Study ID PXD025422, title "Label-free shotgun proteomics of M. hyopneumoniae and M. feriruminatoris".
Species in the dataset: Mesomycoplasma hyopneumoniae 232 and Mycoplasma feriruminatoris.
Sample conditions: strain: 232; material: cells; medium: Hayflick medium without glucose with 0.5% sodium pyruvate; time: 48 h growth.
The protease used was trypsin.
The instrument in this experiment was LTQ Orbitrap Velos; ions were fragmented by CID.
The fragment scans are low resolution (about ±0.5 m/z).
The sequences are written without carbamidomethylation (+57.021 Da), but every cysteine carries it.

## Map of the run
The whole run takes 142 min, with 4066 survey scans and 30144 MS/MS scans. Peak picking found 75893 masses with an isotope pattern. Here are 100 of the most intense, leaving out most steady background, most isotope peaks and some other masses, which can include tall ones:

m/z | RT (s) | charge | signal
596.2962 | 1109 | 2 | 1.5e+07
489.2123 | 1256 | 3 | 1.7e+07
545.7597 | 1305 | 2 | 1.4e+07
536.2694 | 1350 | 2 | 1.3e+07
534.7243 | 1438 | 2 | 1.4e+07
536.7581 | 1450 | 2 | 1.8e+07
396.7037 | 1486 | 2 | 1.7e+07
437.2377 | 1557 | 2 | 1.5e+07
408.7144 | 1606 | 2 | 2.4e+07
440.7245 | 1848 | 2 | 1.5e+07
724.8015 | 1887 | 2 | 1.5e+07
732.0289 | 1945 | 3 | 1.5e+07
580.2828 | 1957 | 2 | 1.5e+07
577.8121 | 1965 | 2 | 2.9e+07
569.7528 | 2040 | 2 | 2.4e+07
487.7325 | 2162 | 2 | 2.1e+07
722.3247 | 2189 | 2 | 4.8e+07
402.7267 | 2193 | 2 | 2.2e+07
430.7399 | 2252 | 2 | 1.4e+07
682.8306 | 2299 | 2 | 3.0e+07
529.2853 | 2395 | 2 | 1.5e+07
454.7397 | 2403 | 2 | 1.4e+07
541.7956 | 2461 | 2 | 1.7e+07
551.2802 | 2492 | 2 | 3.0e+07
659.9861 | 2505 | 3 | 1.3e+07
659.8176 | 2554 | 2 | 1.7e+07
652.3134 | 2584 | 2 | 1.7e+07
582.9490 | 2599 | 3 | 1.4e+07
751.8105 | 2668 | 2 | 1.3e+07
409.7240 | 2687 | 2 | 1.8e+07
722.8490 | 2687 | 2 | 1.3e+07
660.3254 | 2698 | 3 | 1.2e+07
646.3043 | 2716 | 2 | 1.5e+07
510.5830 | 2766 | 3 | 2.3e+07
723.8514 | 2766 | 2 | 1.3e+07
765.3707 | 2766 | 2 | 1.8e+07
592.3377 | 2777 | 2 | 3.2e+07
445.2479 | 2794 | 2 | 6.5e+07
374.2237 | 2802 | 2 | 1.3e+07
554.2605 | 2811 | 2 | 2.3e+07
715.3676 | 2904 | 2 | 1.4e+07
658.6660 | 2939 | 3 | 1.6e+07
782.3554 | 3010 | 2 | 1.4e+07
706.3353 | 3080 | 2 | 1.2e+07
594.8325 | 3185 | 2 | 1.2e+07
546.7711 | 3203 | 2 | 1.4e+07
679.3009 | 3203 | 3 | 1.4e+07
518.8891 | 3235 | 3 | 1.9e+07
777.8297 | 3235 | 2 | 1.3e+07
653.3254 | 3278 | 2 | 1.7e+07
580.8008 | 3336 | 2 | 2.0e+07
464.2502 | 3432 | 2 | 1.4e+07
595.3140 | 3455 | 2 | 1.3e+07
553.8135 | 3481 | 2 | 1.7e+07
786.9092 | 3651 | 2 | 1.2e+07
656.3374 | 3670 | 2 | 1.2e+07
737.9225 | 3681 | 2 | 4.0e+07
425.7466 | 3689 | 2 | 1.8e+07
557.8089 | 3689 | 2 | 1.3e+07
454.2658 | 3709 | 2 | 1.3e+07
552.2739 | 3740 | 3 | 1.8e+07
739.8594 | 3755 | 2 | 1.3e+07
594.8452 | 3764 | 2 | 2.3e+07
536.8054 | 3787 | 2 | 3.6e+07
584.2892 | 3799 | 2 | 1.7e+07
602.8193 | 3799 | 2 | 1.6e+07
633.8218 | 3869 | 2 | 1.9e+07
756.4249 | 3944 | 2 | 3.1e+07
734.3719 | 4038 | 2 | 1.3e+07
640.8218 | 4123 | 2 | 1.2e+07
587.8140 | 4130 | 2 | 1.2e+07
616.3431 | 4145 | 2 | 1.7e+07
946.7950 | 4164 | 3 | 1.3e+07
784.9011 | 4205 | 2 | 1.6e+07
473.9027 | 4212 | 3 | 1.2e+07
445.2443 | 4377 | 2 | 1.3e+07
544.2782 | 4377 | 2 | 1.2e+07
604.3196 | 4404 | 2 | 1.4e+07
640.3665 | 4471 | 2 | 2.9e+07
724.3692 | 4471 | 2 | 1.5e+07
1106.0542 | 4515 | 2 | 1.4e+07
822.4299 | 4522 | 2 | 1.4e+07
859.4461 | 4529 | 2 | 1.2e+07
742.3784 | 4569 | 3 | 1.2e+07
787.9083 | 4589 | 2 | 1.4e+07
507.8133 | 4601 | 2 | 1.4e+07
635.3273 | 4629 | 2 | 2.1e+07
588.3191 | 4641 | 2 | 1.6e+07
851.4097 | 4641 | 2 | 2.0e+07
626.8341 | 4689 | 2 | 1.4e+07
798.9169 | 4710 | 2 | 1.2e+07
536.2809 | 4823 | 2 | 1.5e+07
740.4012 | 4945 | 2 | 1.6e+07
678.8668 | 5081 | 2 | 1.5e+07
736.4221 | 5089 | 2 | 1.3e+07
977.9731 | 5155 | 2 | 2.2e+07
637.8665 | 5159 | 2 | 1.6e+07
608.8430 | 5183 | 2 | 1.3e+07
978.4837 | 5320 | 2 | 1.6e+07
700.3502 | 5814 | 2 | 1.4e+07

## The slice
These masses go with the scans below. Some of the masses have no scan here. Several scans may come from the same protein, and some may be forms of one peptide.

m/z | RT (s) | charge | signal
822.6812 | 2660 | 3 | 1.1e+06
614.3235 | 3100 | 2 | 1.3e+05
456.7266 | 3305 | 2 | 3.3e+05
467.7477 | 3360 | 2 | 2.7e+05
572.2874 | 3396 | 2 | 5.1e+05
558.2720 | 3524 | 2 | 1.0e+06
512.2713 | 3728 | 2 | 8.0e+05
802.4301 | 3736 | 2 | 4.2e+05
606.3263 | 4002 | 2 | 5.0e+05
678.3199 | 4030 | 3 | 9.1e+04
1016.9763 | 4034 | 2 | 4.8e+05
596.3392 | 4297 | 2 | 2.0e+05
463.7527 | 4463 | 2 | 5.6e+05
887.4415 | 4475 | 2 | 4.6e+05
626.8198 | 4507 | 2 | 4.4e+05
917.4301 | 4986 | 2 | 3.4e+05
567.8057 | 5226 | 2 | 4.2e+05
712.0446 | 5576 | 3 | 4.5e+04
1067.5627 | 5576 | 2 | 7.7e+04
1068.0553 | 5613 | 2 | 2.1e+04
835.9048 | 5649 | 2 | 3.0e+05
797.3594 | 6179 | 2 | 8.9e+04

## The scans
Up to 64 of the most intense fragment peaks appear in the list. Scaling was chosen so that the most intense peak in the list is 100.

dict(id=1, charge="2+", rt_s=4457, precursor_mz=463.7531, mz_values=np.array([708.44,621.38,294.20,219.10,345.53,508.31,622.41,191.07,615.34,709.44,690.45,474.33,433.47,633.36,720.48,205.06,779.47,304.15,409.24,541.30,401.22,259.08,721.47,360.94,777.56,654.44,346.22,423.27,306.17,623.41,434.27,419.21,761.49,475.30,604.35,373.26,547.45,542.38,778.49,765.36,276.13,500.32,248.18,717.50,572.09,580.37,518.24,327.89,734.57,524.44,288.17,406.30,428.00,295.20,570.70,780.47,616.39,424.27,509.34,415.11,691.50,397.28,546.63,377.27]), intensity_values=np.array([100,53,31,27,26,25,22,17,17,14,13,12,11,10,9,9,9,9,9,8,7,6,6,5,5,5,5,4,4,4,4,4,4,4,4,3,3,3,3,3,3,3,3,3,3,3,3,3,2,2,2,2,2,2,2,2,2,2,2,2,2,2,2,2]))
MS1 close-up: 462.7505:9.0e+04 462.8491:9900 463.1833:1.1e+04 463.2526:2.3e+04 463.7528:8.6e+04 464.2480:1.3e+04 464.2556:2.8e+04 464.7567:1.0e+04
Leading candidate: FASLVDFK (99%)
Protein: DUF31 domain-containing protein (mhp244, Q601F8, Mesomycoplasma hyopneumoniae)
Identified fragments: 294.20 (y2), 409.24 (y3), 508.31 (y4), 621.38 (y5), 708.44 (y6), 779.47 (y7), 219.10 (b2), 306.17 (b3), 419.21 (b4), 518.24 (b5), 633.36 (b6), 780.47 (b7), 604.35 (y5-NH3), 690.45 (y6-H2O), 761.49 (y7-H2O), 288.17 (b3-H2O), 401.22 (b4-H2O), 500.32 (b5-H2O), 615.34 (b6-H2O), 191.07 (a2), 509.34 (y4 iso1), 616.39 (b6-H2O iso1), 622.41 (y5 iso1), 691.50 (y6-H2O iso1), 709.44 (y6 iso1)

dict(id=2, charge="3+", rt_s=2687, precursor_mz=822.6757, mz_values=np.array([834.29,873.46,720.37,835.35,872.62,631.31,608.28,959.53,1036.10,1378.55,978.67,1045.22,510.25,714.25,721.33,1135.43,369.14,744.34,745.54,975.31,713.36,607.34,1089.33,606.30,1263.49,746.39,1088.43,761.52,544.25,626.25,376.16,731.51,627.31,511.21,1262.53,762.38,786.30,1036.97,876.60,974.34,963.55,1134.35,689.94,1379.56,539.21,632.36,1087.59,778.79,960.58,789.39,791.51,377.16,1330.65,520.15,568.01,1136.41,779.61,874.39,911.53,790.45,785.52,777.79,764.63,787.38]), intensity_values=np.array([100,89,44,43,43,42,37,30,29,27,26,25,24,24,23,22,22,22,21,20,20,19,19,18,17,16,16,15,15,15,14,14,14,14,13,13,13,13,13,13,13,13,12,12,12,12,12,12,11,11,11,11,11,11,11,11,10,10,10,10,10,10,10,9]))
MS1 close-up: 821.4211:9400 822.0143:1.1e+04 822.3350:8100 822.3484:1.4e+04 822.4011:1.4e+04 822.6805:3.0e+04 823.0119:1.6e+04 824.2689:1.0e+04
Leading candidate: none found

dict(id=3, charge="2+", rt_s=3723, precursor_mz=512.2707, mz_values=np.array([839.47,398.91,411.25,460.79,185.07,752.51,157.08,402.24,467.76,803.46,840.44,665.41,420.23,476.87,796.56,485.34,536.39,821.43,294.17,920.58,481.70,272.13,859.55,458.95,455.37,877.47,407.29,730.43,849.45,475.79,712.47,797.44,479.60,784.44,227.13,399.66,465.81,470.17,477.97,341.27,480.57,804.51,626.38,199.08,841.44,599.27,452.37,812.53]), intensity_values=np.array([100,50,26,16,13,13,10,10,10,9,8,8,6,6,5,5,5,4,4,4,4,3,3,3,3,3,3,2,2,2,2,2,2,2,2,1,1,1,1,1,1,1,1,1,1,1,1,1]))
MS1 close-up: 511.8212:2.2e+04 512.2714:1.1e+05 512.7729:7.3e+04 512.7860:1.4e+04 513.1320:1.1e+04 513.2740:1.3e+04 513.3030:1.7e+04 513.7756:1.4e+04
Leading candidate: ALSSEELFK (99%)
Protein: DUF31 domain-containing protein (mhp244, Q601F8, Mesomycoplasma hyopneumoniae)
Identified fragments: 294.17 (y2), 407.29 (y3), 536.39 (y4), 665.41 (y5), 752.51 (y6), 839.47 (y7), 420.23 (y7++), 476.87 (y8++), 185.07 (b2), 272.13 (b3), 730.43 (b7), 877.47 (b8), 821.43 (y7-H2O), 411.25 (y7-H2O++), 467.76 (y8-H2O++), 712.47 (b7-H2O), 859.55 (b8-H2O), 157.08 (a2), 849.45 (a8), 840.44 (y7 iso1)

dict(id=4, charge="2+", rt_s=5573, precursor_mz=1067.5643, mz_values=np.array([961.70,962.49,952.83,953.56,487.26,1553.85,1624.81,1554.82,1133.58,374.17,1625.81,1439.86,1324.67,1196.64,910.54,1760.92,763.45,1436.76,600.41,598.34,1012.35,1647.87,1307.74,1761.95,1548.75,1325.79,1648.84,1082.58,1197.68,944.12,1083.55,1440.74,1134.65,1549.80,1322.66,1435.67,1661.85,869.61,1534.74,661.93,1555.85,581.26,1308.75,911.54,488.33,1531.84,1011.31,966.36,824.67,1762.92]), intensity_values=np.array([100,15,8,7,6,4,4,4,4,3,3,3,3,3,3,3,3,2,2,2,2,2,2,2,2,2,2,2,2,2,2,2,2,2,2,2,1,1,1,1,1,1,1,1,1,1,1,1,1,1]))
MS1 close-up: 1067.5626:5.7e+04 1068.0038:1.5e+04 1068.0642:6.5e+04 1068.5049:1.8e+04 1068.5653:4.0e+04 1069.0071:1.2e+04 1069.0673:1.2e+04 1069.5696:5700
Leading candidate: IVPSLANDQNGDFYIILNK (99%)
Protein: DUF31 domain-containing protein (mhp244, Q601F8, Mesomycoplasma hyopneumoniae)
Identified fragments: 374.17 (y3), 487.26 (y4), 600.41 (y5), 763.45 (y6), 910.54 (y7), 1324.67 (y11), 1439.86 (y12), 1553.85 (y13), 1624.81 (y14), 961.70 (y17++), 1534.74 (b14), 1647.87 (b15), 1760.92 (b16), 1307.74 (y11-NH3), 952.83 (y17-H2O++), 488.33 (y4 iso1), 911.54 (y7 iso1), 1308.75 (y11-NH3 iso1), 1325.79 (y11 iso1), 1440.74 (y12 iso1), 1554.82 (y13 iso1), 1625.81 (y14 iso1), 1648.84 (b15 iso1), 1761.95 (b16 iso1)

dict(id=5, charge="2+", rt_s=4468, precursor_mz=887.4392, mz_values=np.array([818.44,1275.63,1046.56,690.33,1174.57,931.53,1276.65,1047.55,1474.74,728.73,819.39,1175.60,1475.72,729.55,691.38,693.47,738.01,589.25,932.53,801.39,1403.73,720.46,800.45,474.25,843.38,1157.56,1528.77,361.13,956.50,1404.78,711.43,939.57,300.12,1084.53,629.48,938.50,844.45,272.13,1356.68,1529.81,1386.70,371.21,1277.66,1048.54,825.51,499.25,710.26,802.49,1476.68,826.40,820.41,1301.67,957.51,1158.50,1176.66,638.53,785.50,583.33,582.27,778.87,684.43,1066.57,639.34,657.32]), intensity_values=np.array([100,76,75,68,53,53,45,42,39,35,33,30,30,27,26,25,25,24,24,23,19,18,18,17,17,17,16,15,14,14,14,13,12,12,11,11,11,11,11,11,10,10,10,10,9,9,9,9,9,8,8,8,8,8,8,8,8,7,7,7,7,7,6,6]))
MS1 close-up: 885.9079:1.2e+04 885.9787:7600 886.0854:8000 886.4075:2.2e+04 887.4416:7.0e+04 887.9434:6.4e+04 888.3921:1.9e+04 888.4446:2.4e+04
Leading candidate: WLAQTQDIQTDLDAR (99%)
Protein: DUF31 domain-containing protein (mhp244, Q601F8, Mesomycoplasma hyopneumoniae)
Identified fragments: 361.13 (y3), 474.25 (y4), 589.25 (y5), 690.33 (y6), 818.44 (y7), 931.53 (y8), 1046.56 (y9), 1174.57 (y10), 1275.63 (y11), 638.53 (y11++), 1403.73 (y12), 1474.74 (y13), 738.01 (y13++), 300.12 (b2), 371.21 (b3), 499.25 (b4), 843.38 (b7), 956.50 (b8), 1084.53 (b9), 1528.77 (b13), 800.45 (y7-H2O), 801.39 (y7-NH3), 629.48 (y11-H2O++), 1386.70 (y12-NH3), 693.47 (y12-H2O++), 785.50 (y14-H2O++), 582.27 (b5-H2O), 583.33 (b5-NH3), 711.43 (b6-NH3), 938.50 (b8-H2O), 939.57 (b8-NH3), 1066.57 (b9-H2O), 272.13 (a2), 1157.56 (y10-NH3 or a10), 691.38 (y6 iso1), 802.49 (y7-NH3 iso1), 819.39 (y7 iso1), 844.45 (b7 iso1), 932.53 (y8 iso1), 957.51 (b8 iso1), 1047.55 (y9 iso1), 1175.60 (y10 iso1), 1276.65 (y11 iso1), 1404.78 (y12 iso1), 1475.72 (y13 iso1), 1529.81 (b13 iso1)

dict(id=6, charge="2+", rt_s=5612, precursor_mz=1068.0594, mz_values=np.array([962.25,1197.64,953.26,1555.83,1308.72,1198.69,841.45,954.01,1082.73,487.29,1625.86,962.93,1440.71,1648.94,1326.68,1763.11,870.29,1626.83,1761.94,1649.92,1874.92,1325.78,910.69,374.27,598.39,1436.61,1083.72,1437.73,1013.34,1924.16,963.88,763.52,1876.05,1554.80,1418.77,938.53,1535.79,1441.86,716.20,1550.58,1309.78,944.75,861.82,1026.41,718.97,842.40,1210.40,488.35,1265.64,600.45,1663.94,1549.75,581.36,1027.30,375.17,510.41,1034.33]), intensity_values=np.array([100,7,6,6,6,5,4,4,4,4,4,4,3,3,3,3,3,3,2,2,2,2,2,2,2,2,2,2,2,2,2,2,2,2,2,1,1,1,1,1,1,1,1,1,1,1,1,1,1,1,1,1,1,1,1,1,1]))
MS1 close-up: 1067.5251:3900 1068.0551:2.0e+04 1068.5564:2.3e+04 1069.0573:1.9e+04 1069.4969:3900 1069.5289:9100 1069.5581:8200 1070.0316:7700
Relative to scan 4, the neutral mass is about 0.99 Da heavier. The peaks in common include that scan's y3, y4, y5, y6 and y7.
Leading candidate: IVPSLANDQN(deam)GDFYIILNK (85%)
Protein: DUF31 domain-containing protein (mhp244, Q601F8, Mesomycoplasma hyopneumoniae)
Identified fragments: 374.27 (y3), 487.29 (y4), 600.45 (y5), 763.52 (y6), 910.69 (y7), 1082.73 (y9), 1325.78 (y11), 1440.71 (y12), 1625.86 (y14), 870.29 (y15++), 962.25 (y17++), 938.53 (b9), 1535.79 (b14), 1648.94 (b15), 1761.94 (b16), 1874.92 (b17), 1308.72 (y11-NH3), 953.26 (y17-H2O++), 488.35 (y4 iso1), 1083.72 (y9 iso1), 1309.78 (y11-NH3 iso1), 1441.86 (y12 iso1), 1626.83 (y14 iso1), 1649.92 (b15 iso1), 1763.11 (b16 iso1), 1876.05 (b17 iso1)

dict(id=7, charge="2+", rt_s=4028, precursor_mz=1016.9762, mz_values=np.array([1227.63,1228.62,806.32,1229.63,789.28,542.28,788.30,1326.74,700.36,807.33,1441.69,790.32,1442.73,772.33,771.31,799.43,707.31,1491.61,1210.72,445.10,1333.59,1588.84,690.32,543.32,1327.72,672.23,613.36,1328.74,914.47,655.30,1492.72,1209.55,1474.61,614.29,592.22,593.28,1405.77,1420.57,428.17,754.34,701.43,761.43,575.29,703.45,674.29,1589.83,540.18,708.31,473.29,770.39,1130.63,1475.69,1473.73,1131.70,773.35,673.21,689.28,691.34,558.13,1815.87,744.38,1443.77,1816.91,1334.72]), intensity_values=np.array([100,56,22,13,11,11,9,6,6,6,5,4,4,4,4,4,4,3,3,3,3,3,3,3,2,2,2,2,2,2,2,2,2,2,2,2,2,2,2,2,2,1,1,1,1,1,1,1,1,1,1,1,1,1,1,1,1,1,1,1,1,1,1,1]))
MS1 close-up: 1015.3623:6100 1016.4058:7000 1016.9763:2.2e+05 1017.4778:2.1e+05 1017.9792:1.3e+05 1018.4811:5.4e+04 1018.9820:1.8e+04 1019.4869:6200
Leading candidate: NSDQFDVPESDVSAPNIAK (99%)
Protein: DUF31 domain-containing protein (mhp244, Q601F8, Mesomycoplasma hyopneumoniae)
Identified fragments: 542.28 (y5), 613.36 (y6), 700.36 (y7), 799.43 (y8), 1227.63 (y12), 1326.74 (y13), 1441.69 (y14), 1588.84 (y15), 445.10 (b4), 707.31 (b6), 806.32 (b7), 1333.59 (b12), 1420.57 (b13), 1491.61 (b14), 1210.72 (y12-NH3), 690.32 (b6-NH3), 788.30 (b7-H2O), 789.28 (b7-NH3), 543.32 (y5 iso1), 691.34 (b6-NH3 iso1), 701.43 (y7 iso1), 708.31 (b6 iso1), 790.32 (b7-NH3 iso1), 807.33 (b7 iso1), 1228.62 (y12 iso1), 1327.72 (y13 iso1), 1334.72 (b12 iso1), 1442.73 (y14 iso1), 1492.72 (b14 iso1), 1589.83 (y15 iso1)

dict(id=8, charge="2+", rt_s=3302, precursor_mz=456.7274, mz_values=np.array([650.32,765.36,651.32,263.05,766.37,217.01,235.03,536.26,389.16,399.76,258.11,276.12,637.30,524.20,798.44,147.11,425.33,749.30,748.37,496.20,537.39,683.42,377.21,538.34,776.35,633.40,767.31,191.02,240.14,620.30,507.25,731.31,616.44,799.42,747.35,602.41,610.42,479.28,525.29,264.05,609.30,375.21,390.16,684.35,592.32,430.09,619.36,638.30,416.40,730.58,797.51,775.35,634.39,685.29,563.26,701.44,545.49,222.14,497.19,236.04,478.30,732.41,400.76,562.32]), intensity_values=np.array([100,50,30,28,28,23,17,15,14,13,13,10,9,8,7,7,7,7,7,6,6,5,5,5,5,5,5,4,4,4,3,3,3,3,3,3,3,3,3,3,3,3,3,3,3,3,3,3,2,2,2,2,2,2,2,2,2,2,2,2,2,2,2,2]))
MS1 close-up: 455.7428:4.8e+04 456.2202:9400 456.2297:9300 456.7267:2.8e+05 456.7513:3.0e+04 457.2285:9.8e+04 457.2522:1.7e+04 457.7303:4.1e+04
Leading candidate: FDNFIEK (99%)
Protein: DUF31 domain-containing protein (mhp244, Q601F8, Mesomycoplasma hyopneumoniae)
Identified fragments: 147.11 (y1), 276.12 (y2), 389.16 (y3), 536.26 (y4), 650.32 (y5), 765.36 (y6), 263.05 (b2), 377.21 (b3), 524.20 (b4), 637.30 (b5), 258.11 (y2-H2O), 747.35 (y6-H2O), 507.25 (b4-NH3), 619.36 (b5-H2O), 620.30 (b5-NH3), 749.30 (b6-NH3), 235.03 (a2), 496.20 (a4), 609.30 (a5), 390.16 (y3 iso1), 525.29 (b4 iso1), 537.39 (y4 iso1), 638.30 (b5 iso1), 651.32 (y5 iso1)

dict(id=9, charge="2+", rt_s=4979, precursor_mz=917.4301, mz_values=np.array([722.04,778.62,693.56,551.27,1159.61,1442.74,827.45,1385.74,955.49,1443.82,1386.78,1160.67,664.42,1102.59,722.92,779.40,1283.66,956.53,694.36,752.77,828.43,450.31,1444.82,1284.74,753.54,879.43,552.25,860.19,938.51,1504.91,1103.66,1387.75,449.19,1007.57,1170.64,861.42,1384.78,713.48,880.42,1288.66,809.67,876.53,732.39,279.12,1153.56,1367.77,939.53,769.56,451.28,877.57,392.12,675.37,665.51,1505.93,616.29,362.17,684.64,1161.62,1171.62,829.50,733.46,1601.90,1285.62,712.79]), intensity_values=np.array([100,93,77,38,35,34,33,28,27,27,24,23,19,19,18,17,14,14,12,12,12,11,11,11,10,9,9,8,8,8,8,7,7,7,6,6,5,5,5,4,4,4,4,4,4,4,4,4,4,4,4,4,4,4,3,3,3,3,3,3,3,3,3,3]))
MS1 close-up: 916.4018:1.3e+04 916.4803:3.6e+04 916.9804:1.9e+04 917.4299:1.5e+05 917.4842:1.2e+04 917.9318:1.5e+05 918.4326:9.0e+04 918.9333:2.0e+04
Leading candidate: DYLGPEGFQYITSESK (99%)
Protein: DUF31 domain-containing protein (mhp244, Q601F8, Mesomycoplasma hyopneumoniae)
Identified fragments: 450.31 (y4), 551.27 (y5), 664.42 (y6), 827.45 (y7), 955.49 (y8), 1102.59 (y9), 1159.61 (y10), 1288.66 (y11), 1385.74 (y12), 693.56 (y12++), 1442.74 (y13), 722.04 (y13++), 778.62 (y14++), 860.19 (y15++), 279.12 (b2), 392.12 (b3), 449.19 (b4), 675.37 (b6), 732.39 (b7), 879.43 (b8), 1007.57 (b9), 1170.64 (b10), 1283.66 (b11), 1384.78 (b12), 938.51 (y8-NH3), 769.56 (y14-H2O++), 1153.56 (b10-NH3), 451.28 (y4 iso1), 552.25 (y5 iso1), 665.51 (y6 iso1), 828.43 (y7 iso1), 880.42 (b8 iso1), 939.53 (y8-NH3 iso1), 956.53 (y8 iso1), 1103.66 (y9 iso1), 1160.67 (y10 iso1), 1171.62 (b10 iso1), 1284.74 (b11 iso1), 1386.78 (y12 iso1), 1443.82 (y13 iso1)

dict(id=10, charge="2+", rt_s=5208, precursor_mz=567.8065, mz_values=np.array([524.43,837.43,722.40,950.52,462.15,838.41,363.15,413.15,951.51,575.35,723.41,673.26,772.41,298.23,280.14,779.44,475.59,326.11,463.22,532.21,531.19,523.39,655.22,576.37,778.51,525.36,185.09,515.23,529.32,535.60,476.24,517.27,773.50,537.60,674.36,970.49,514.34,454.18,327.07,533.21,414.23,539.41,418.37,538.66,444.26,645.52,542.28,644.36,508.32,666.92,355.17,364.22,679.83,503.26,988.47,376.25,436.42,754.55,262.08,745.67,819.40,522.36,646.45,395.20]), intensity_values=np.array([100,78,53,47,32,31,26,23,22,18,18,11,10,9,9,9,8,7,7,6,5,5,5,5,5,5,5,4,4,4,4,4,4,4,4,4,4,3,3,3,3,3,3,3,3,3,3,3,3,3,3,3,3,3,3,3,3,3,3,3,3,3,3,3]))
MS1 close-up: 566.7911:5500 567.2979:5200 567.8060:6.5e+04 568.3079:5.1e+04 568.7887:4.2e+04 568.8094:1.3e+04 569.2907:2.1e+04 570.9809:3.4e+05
Leading candidate: SPLDFLVTDK (99%)
Protein: DUF31 domain-containing protein (mhp244, Q601F8, Mesomycoplasma hyopneumoniae)
Identified fragments: 262.08 (y2), 363.15 (y3), 462.15 (y4), 575.35 (y5), 722.40 (y6), 837.43 (y7), 950.52 (y8), 524.43 (y9++), 185.09 (b2), 298.23 (b3), 413.15 (b4), 673.26 (b6), 772.41 (b7), 988.47 (b9), 444.26 (y4-H2O), 819.40 (y7-H2O), 280.14 (b3-H2O), 395.20 (b4-H2O), 542.28 (b5-H2O), 970.49 (b9-H2O), 364.22 (y3 iso1), 414.23 (b4 iso1), 463.22 (y4 iso1), 576.37 (y5 iso1), 674.36 (b6 iso1), 723.41 (y6 iso1), 773.50 (b7 iso1), 838.41 (y7 iso1), 951.51 (y8 iso1)

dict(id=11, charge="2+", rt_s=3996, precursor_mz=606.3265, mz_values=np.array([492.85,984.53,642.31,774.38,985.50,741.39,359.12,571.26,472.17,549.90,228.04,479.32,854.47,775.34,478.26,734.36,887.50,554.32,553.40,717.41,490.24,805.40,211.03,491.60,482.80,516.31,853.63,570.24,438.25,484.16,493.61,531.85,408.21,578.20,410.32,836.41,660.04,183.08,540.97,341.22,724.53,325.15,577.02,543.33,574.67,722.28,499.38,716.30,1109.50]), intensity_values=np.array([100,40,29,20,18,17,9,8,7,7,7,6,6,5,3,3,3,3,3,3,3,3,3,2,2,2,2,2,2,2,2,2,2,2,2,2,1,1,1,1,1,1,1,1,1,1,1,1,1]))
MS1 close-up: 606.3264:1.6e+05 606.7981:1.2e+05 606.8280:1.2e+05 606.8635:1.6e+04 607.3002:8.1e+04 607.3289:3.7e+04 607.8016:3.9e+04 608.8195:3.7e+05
Leading candidate: INPIGLNMPDK (99%)
Protein: DUF31 domain-containing protein (mhp244, Q601F8, Mesomycoplasma hyopneumoniae)
Identified fragments: 359.12 (y3), 490.24 (y4), 717.41 (y6), 774.38 (y7), 887.50 (y8), 984.53 (y9), 492.85 (y9++), 549.90 (y10++), 228.04 (b2), 472.17 (y4-H2O), 211.03 (b2-NH3), 478.26 (b5-NH3), 775.34 (y7 iso1), 985.50 (y9 iso1)

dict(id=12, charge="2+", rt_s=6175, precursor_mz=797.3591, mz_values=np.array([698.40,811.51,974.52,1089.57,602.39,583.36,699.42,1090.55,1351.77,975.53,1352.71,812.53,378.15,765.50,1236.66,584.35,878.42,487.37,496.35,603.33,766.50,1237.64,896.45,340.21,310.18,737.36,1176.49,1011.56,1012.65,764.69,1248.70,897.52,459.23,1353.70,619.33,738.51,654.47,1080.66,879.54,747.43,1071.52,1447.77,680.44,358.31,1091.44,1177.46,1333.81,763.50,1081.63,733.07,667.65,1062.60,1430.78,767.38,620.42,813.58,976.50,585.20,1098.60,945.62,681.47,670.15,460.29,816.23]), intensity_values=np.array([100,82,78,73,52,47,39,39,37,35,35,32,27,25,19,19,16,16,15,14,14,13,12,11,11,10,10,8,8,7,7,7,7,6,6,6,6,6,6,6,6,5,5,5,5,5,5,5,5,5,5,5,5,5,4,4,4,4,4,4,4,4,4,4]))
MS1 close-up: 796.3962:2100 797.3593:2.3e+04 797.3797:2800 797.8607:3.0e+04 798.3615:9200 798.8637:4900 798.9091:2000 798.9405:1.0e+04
Leading candidate: EIDFDYLDSWYK (99%)
Protein: DUF31 domain-containing protein (mhp244, Q601F8, Mesomycoplasma hyopneumoniae)
Identified fragments: 310.18 (y2), 496.35 (y3), 583.36 (y4), 698.40 (y5), 811.51 (y6), 974.52 (y7), 1089.57 (y8), 1236.66 (y9), 1351.77 (y10), 733.07 (y11++), 358.31 (b3), 896.45 (b7), 1011.56 (b8), 1098.60 (b9), 680.44 (y5-H2O), 1071.52 (y8-H2O), 340.21 (b3-H2O), 487.37 (b4-H2O), 602.39 (b5-H2O), 765.50 (b6-H2O), 878.42 (b7-H2O), 1080.66 (b9-H2O), 584.35 (y4 iso1), 603.33 (b5-H2O iso1), 699.42 (y5 iso1), 766.50 (b6-H2O iso1), 812.53 (y6 iso1), 879.54 (b7-H2O iso1), 897.52 (b7 iso1), 975.53 (y7 iso1), 1081.63 (b9-H2O iso1), 1090.55 (y8 iso1), 1237.64 (y9 iso1), 1352.71 (y10 iso1)

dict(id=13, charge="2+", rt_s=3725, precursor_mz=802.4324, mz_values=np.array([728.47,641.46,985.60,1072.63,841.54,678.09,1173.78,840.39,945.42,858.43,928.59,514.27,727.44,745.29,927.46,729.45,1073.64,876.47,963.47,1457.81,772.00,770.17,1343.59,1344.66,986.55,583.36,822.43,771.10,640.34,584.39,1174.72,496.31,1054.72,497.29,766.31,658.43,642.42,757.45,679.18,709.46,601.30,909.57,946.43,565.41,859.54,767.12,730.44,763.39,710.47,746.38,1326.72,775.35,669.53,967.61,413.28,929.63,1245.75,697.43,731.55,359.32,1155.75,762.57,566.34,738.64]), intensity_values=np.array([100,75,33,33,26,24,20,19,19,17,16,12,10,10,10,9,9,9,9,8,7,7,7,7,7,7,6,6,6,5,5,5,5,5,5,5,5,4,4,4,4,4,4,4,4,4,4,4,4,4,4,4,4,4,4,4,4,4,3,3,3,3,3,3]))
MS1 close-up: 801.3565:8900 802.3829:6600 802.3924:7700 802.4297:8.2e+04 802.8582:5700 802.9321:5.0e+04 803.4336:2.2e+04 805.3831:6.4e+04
Leading candidate: ETSLTSGSISPGQVIK (99%)
Protein: DUF31 domain-containing protein (mhp244, Q601F8, Mesomycoplasma hyopneumoniae)
Identified fragments: 359.32 (y3), 641.46 (y6), 728.47 (y7), 841.54 (y8), 928.59 (y9), 985.60 (y10), 1072.63 (y11), 1173.78 (y12), 763.39 (b8), 876.47 (b9), 963.47 (b10), 1245.75 (b13), 1344.66 (b14), 967.61 (y10-H2O), 1054.72 (y11-H2O), 1155.75 (y12-H2O), 413.28 (b4-H2O), 514.27 (b5-H2O), 601.30 (b6-H2O), 658.43 (b7-H2O), 745.29 (b8-H2O), 858.43 (b9-H2O), 945.42 (b10-H2O), 1326.72 (b14-H2O), 642.42 (y6 iso1), 729.45 (y7 iso1), 746.38 (b8-H2O iso1), 859.54 (b9-H2O iso1), 929.63 (y9 iso1), 946.43 (b10-H2O iso1), 986.55 (y10 iso1), 1073.64 (y11 iso1), 1174.72 (y12 iso1)

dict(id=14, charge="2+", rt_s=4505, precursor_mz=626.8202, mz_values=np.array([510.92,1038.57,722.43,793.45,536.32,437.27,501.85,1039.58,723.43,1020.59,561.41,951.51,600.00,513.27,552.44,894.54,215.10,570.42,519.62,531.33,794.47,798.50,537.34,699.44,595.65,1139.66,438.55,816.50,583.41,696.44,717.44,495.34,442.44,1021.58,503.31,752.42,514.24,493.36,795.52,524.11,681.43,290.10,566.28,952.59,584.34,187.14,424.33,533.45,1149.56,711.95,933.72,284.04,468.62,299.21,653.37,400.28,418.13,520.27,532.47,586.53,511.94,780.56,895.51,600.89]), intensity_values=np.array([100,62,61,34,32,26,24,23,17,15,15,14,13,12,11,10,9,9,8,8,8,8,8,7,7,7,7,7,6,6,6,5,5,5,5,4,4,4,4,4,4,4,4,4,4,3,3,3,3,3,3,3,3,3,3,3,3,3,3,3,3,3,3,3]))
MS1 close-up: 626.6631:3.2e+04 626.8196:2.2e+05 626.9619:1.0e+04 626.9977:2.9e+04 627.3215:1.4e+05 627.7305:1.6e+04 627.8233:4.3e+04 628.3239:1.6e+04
Leading candidate: ITSGTAWVFDR (99%)
Protein: DUF31 domain-containing protein (mhp244, Q601F8, Mesomycoplasma hyopneumoniae)
Identified fragments: 290.10 (y2), 437.27 (y3), 536.32 (y4), 722.43 (y5), 793.45 (y6), 894.54 (y7), 951.51 (y8), 1038.57 (y9), 1139.66 (y10), 570.42 (y10++), 215.10 (b2), 531.33 (b6), 717.44 (b7), 816.50 (b8), 1020.59 (y9-H2O), 510.92 (y9-H2O++), 561.41 (y10-H2O++), 513.27 (b6-H2O), 699.44 (b7-H2O), 798.50 (b8-H2O), 187.14 (a2), 503.31 (a6), 514.24 (b6-H2O iso1), 532.47 (b6 iso1), 537.34 (y4 iso1), 723.43 (y5 iso1), 794.47 (y6 iso1), 895.51 (y7 iso1), 952.59 (y8 iso1), 1039.58 (y9 iso1)

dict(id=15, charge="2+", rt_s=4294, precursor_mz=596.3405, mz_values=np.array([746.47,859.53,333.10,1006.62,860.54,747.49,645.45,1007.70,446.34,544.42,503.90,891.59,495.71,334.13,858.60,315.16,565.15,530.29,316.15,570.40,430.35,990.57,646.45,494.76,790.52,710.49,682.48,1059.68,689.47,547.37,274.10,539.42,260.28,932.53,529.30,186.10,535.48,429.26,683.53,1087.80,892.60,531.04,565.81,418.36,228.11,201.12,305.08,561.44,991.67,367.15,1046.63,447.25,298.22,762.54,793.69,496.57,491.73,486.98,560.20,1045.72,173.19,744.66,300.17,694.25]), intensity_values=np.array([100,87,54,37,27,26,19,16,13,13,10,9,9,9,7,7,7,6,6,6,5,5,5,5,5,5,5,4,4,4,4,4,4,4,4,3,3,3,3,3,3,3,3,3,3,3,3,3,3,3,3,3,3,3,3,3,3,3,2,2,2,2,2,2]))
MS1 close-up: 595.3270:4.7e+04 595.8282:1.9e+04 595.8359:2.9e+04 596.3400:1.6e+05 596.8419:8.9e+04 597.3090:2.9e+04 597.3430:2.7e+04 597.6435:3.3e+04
Leading candidate: NAFITTNGILK (99%)
Protein: DUF31 domain-containing protein (mhp244, Q601F8, Mesomycoplasma hyopneumoniae)
Identified fragments: 260.28 (y2), 430.35 (y4), 544.42 (y5), 645.45 (y6), 746.47 (y7), 859.53 (y8), 1006.62 (y9), 503.90 (y9++), 539.42 (y10++), 186.10 (b2), 333.10 (b3), 446.34 (b4), 547.37 (b5), 762.54 (b7), 932.53 (b9), 1045.72 (b10), 1059.68 (y10-H2O), 315.16 (b3-H2O), 429.26 (b4-NH3), 529.30 (b5-H2O), 530.29 (b5-NH3), 418.36 (a4), 447.25 (b4 iso1), 646.45 (y6 iso1), 747.49 (y7 iso1), 860.54 (y8 iso1), 1007.70 (y9 iso1)

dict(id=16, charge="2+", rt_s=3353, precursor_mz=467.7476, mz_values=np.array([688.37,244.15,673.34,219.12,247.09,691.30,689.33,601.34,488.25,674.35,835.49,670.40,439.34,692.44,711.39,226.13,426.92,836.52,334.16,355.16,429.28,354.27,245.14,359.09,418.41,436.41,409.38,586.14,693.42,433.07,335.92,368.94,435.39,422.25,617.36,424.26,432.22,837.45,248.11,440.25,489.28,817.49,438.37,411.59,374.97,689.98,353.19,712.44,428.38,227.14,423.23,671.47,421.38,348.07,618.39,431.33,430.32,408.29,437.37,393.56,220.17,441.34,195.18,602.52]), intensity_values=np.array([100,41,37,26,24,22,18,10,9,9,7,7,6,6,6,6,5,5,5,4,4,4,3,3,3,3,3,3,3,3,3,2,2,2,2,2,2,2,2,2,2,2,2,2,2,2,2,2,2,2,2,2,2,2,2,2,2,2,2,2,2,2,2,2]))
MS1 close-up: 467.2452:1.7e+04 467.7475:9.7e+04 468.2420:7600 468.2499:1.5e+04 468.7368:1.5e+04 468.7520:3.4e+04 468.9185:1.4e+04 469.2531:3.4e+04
Leading candidate: VFSLEDPK (99%)
Protein: DUF31 domain-containing protein (mhp244, Q601F8, Mesomycoplasma hyopneumoniae)
Identified fragments: 244.15 (y2), 359.09 (y3), 488.25 (y4), 601.34 (y5), 688.37 (y6), 835.49 (y7), 247.09 (b2), 334.16 (b3), 691.30 (b6), 226.13 (y2-H2O), 670.40 (y6-H2O), 429.28 (b4-H2O), 673.34 (b6-H2O), 219.12 (a2), 430.32 (b4-H2O iso1), 489.28 (y4 iso1), 602.52 (y5 iso1), 671.47 (y6-H2O iso1), 674.35 (b6-H2O iso1), 689.33 (y6 iso1), 692.44 (b6 iso1), 836.52 (y7 iso1)

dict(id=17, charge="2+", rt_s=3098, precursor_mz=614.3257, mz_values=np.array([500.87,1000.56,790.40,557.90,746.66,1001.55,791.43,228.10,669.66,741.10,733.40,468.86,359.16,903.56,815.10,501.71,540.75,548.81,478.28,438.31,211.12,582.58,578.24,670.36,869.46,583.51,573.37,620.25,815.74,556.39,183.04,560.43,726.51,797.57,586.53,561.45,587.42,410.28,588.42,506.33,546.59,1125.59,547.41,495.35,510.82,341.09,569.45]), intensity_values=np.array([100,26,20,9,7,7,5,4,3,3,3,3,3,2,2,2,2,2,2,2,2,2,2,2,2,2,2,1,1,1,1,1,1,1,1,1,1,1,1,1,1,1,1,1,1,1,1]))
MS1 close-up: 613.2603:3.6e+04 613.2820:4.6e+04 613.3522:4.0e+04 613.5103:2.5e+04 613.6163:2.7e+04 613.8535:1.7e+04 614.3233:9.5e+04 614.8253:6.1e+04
Relative to scan 11, this peptide measures about 16.00 Da heavier. Shared peaks include that scan's b2 and y3. Shifted by that mass, divided by the ion's charge: scan 11's y6 to 733.40, y7 to 790.40, y8 to 903.56, y9 to 1000.56, y9++ to 500.87.
Leading candidate: INPIGLNM(ox)PDK (99%)
Protein: DUF31 domain-containing protein (mhp244, Q601F8, Mesomycoplasma hyopneumoniae)
Identified fragments: 359.16 (y3), 733.40 (y6), 790.40 (y7), 903.56 (y8), 1000.56 (y9), 500.87 (y9++), 557.90 (y10++), 228.10 (b2), 495.35 (b5), 548.81 (y10-H2O++), 791.43 (y7 iso1), 1001.55 (y9 iso1)

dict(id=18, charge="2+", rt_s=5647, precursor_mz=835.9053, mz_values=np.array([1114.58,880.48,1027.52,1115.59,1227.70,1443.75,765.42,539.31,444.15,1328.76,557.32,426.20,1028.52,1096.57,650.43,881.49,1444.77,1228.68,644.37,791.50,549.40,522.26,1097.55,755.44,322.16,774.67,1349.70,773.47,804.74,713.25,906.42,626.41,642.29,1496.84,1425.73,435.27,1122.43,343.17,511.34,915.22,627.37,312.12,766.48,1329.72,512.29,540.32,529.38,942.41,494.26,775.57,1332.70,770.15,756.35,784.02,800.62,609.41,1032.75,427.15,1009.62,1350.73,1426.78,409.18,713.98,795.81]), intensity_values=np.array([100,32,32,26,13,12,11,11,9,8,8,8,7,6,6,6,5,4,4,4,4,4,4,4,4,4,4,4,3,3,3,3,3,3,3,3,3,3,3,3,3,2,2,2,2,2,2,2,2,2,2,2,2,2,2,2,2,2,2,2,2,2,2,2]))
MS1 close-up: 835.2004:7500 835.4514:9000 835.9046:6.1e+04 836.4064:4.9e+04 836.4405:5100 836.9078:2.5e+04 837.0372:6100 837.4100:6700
Leading candidate: NLDTISFDDTNLFR (99%)
Protein: DUF31 domain-containing protein (mhp244, Q601F8, Mesomycoplasma hyopneumoniae)
Identified fragments: 322.16 (y2), 435.27 (y3), 549.40 (y4), 650.43 (y5), 765.42 (y6), 880.48 (y7), 1027.52 (y8), 1114.58 (y9), 1227.70 (y10), 1328.76 (y11), 1443.75 (y12), 343.17 (b3), 444.15 (b4), 557.32 (b5), 644.37 (b6), 791.50 (b7), 906.42 (b8), 1122.43 (b10), 1349.70 (b12), 1496.84 (b13), 1096.57 (y9-H2O), 1425.73 (y12-H2O), 426.20 (b4-H2O), 539.31 (b5-H2O), 626.41 (b6-H2O), 773.47 (b7-H2O), 1332.70 (b12-NH3), 529.38 (a5), 766.48 (y6 iso1), 881.49 (y7 iso1), 1028.52 (y8 iso1), 1115.59 (y9 iso1), 1228.68 (y10 iso1), 1329.72 (y11 iso1), 1350.73 (b12 iso1), 1444.77 (y12 iso1)

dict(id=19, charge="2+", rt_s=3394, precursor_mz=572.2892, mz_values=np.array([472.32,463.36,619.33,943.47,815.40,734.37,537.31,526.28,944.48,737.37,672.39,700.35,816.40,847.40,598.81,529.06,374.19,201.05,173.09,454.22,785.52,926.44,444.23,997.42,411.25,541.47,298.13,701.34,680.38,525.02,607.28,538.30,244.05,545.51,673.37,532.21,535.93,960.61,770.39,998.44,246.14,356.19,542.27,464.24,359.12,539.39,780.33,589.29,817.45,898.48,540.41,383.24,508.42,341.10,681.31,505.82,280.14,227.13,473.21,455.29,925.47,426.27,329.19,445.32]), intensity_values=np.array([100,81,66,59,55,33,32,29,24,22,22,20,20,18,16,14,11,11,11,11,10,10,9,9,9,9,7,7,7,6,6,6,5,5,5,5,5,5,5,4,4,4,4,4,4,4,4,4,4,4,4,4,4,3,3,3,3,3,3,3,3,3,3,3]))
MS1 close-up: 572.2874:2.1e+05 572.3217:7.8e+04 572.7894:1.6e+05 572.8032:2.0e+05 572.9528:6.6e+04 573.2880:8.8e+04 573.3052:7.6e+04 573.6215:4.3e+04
Leading candidate: SLQDYYQVK (99%)
Protein: DUF31 domain-containing protein (mhp244, Q601F8, Mesomycoplasma hyopneumoniae)
Identified fragments: 246.14 (y2), 374.19 (y3), 537.31 (y4), 700.35 (y5), 815.40 (y6), 943.47 (y7), 472.32 (y7++), 529.06 (y8++), 201.05 (b2), 329.19 (b3), 444.23 (b4), 607.28 (b5), 770.39 (b6), 898.48 (b7), 997.42 (b8), 356.19 (y3-H2O), 925.47 (y7-H2O), 926.44 (y7-NH3), 463.36 (y7-H2O++), 426.27 (b4-H2O), 589.29 (b5-H2O), 173.09 (a2), 445.32 (b4 iso1), 538.30 (y4 iso1), 701.34 (y5 iso1), 816.40 (y6 iso1), 944.48 (y7 iso1), 998.44 (b8 iso1)

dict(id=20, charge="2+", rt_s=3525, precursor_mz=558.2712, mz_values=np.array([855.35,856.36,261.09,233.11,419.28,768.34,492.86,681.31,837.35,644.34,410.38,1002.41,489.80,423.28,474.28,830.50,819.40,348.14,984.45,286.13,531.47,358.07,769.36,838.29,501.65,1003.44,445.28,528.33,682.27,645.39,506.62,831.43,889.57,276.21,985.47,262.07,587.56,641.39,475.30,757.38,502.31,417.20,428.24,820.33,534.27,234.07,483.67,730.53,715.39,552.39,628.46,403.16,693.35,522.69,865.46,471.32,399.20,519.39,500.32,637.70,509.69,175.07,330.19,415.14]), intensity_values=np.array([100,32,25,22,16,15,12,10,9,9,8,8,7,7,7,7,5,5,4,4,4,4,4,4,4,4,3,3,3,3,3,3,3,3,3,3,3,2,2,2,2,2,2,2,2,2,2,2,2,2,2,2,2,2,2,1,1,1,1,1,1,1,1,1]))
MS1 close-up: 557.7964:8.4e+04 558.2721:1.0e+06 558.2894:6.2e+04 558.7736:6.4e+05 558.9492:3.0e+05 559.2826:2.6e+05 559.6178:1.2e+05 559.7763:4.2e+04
Leading candidate: IFSSEEFTR (99%)
Protein: DUF31 domain-containing protein (mhp244, Q601F8, Mesomycoplasma hyopneumoniae)
Identified fragments: 175.07 (y1), 276.21 (y2), 423.28 (y3), 552.39 (y4), 681.31 (y5), 768.34 (y6), 855.35 (y7), 428.24 (y7++), 1002.41 (y8), 261.09 (b2), 348.14 (b3), 534.27 (y4-H2O), 837.35 (y7-H2O), 419.28 (y7-H2O++), 984.45 (y8-H2O), 492.86 (y8-H2O++), 330.19 (b3-H2O), 417.20 (b4-H2O), 233.11 (a2), 682.27 (y5 iso1), 769.36 (y6 iso1), 856.36 (y7 iso1), 1003.44 (y8 iso1)

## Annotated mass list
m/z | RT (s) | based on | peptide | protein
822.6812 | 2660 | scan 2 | not assigned | -
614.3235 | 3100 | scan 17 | INPIGLNM(ox)PDK | mhp244
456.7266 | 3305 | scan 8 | FDNFIEK | mhp244
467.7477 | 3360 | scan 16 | VFSLEDPK | mhp244
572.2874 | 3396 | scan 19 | SLQDYYQVK | mhp244
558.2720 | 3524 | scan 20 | IFSSEEFTR | mhp244
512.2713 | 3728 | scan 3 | ALSSEELFK | mhp244
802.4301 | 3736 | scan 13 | ETSLTSGSISPGQVIK | mhp244
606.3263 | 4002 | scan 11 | INPIGLNMPDK | mhp244
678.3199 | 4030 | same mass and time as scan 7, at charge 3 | NSDQFDVPESDVSAPNIAK | mhp244
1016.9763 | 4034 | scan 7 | NSDQFDVPESDVSAPNIAK | mhp244
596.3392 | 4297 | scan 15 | NAFITTNGILK | mhp244
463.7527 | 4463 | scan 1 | FASLVDFK | mhp244
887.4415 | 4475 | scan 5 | WLAQTQDIQTDLDAR | mhp244
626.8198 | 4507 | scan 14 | ITSGTAWVFDR | mhp244
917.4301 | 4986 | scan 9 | DYLGPEGFQYITSESK | mhp244
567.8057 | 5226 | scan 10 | SPLDFLVTDK | mhp244
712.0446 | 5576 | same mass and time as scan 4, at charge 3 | IVPSLANDQNGDFYIILNK | mhp244
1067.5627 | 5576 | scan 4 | IVPSLANDQNGDFYIILNK | mhp244
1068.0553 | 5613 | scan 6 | IVPSLANDQN(deam)GDFYIILNK | mhp244
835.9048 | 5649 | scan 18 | NLDTISFDDTNLFR | mhp244
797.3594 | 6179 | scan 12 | EIDFDYLDSWYK | mhp244

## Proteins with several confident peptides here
- Scans 1, 3, 4, 5, 6, 7, 8, 9, 10, 11, 12, 13, 14, 15, 16, 17, 18, 19 and 20: 17 peptides of DUF31 domain-containing protein (mhp244, Q601F8, Mesomycoplasma hyopneumoniae). These scans cover residues 275-293, 406-424, 426-441, 451-471, 508-516, 531-538, 551-559, 614-624, 674-687, 700-715, 723-733, 787-796, 838-848, 933-947, 951-958 and 972-978 of its 983 residues.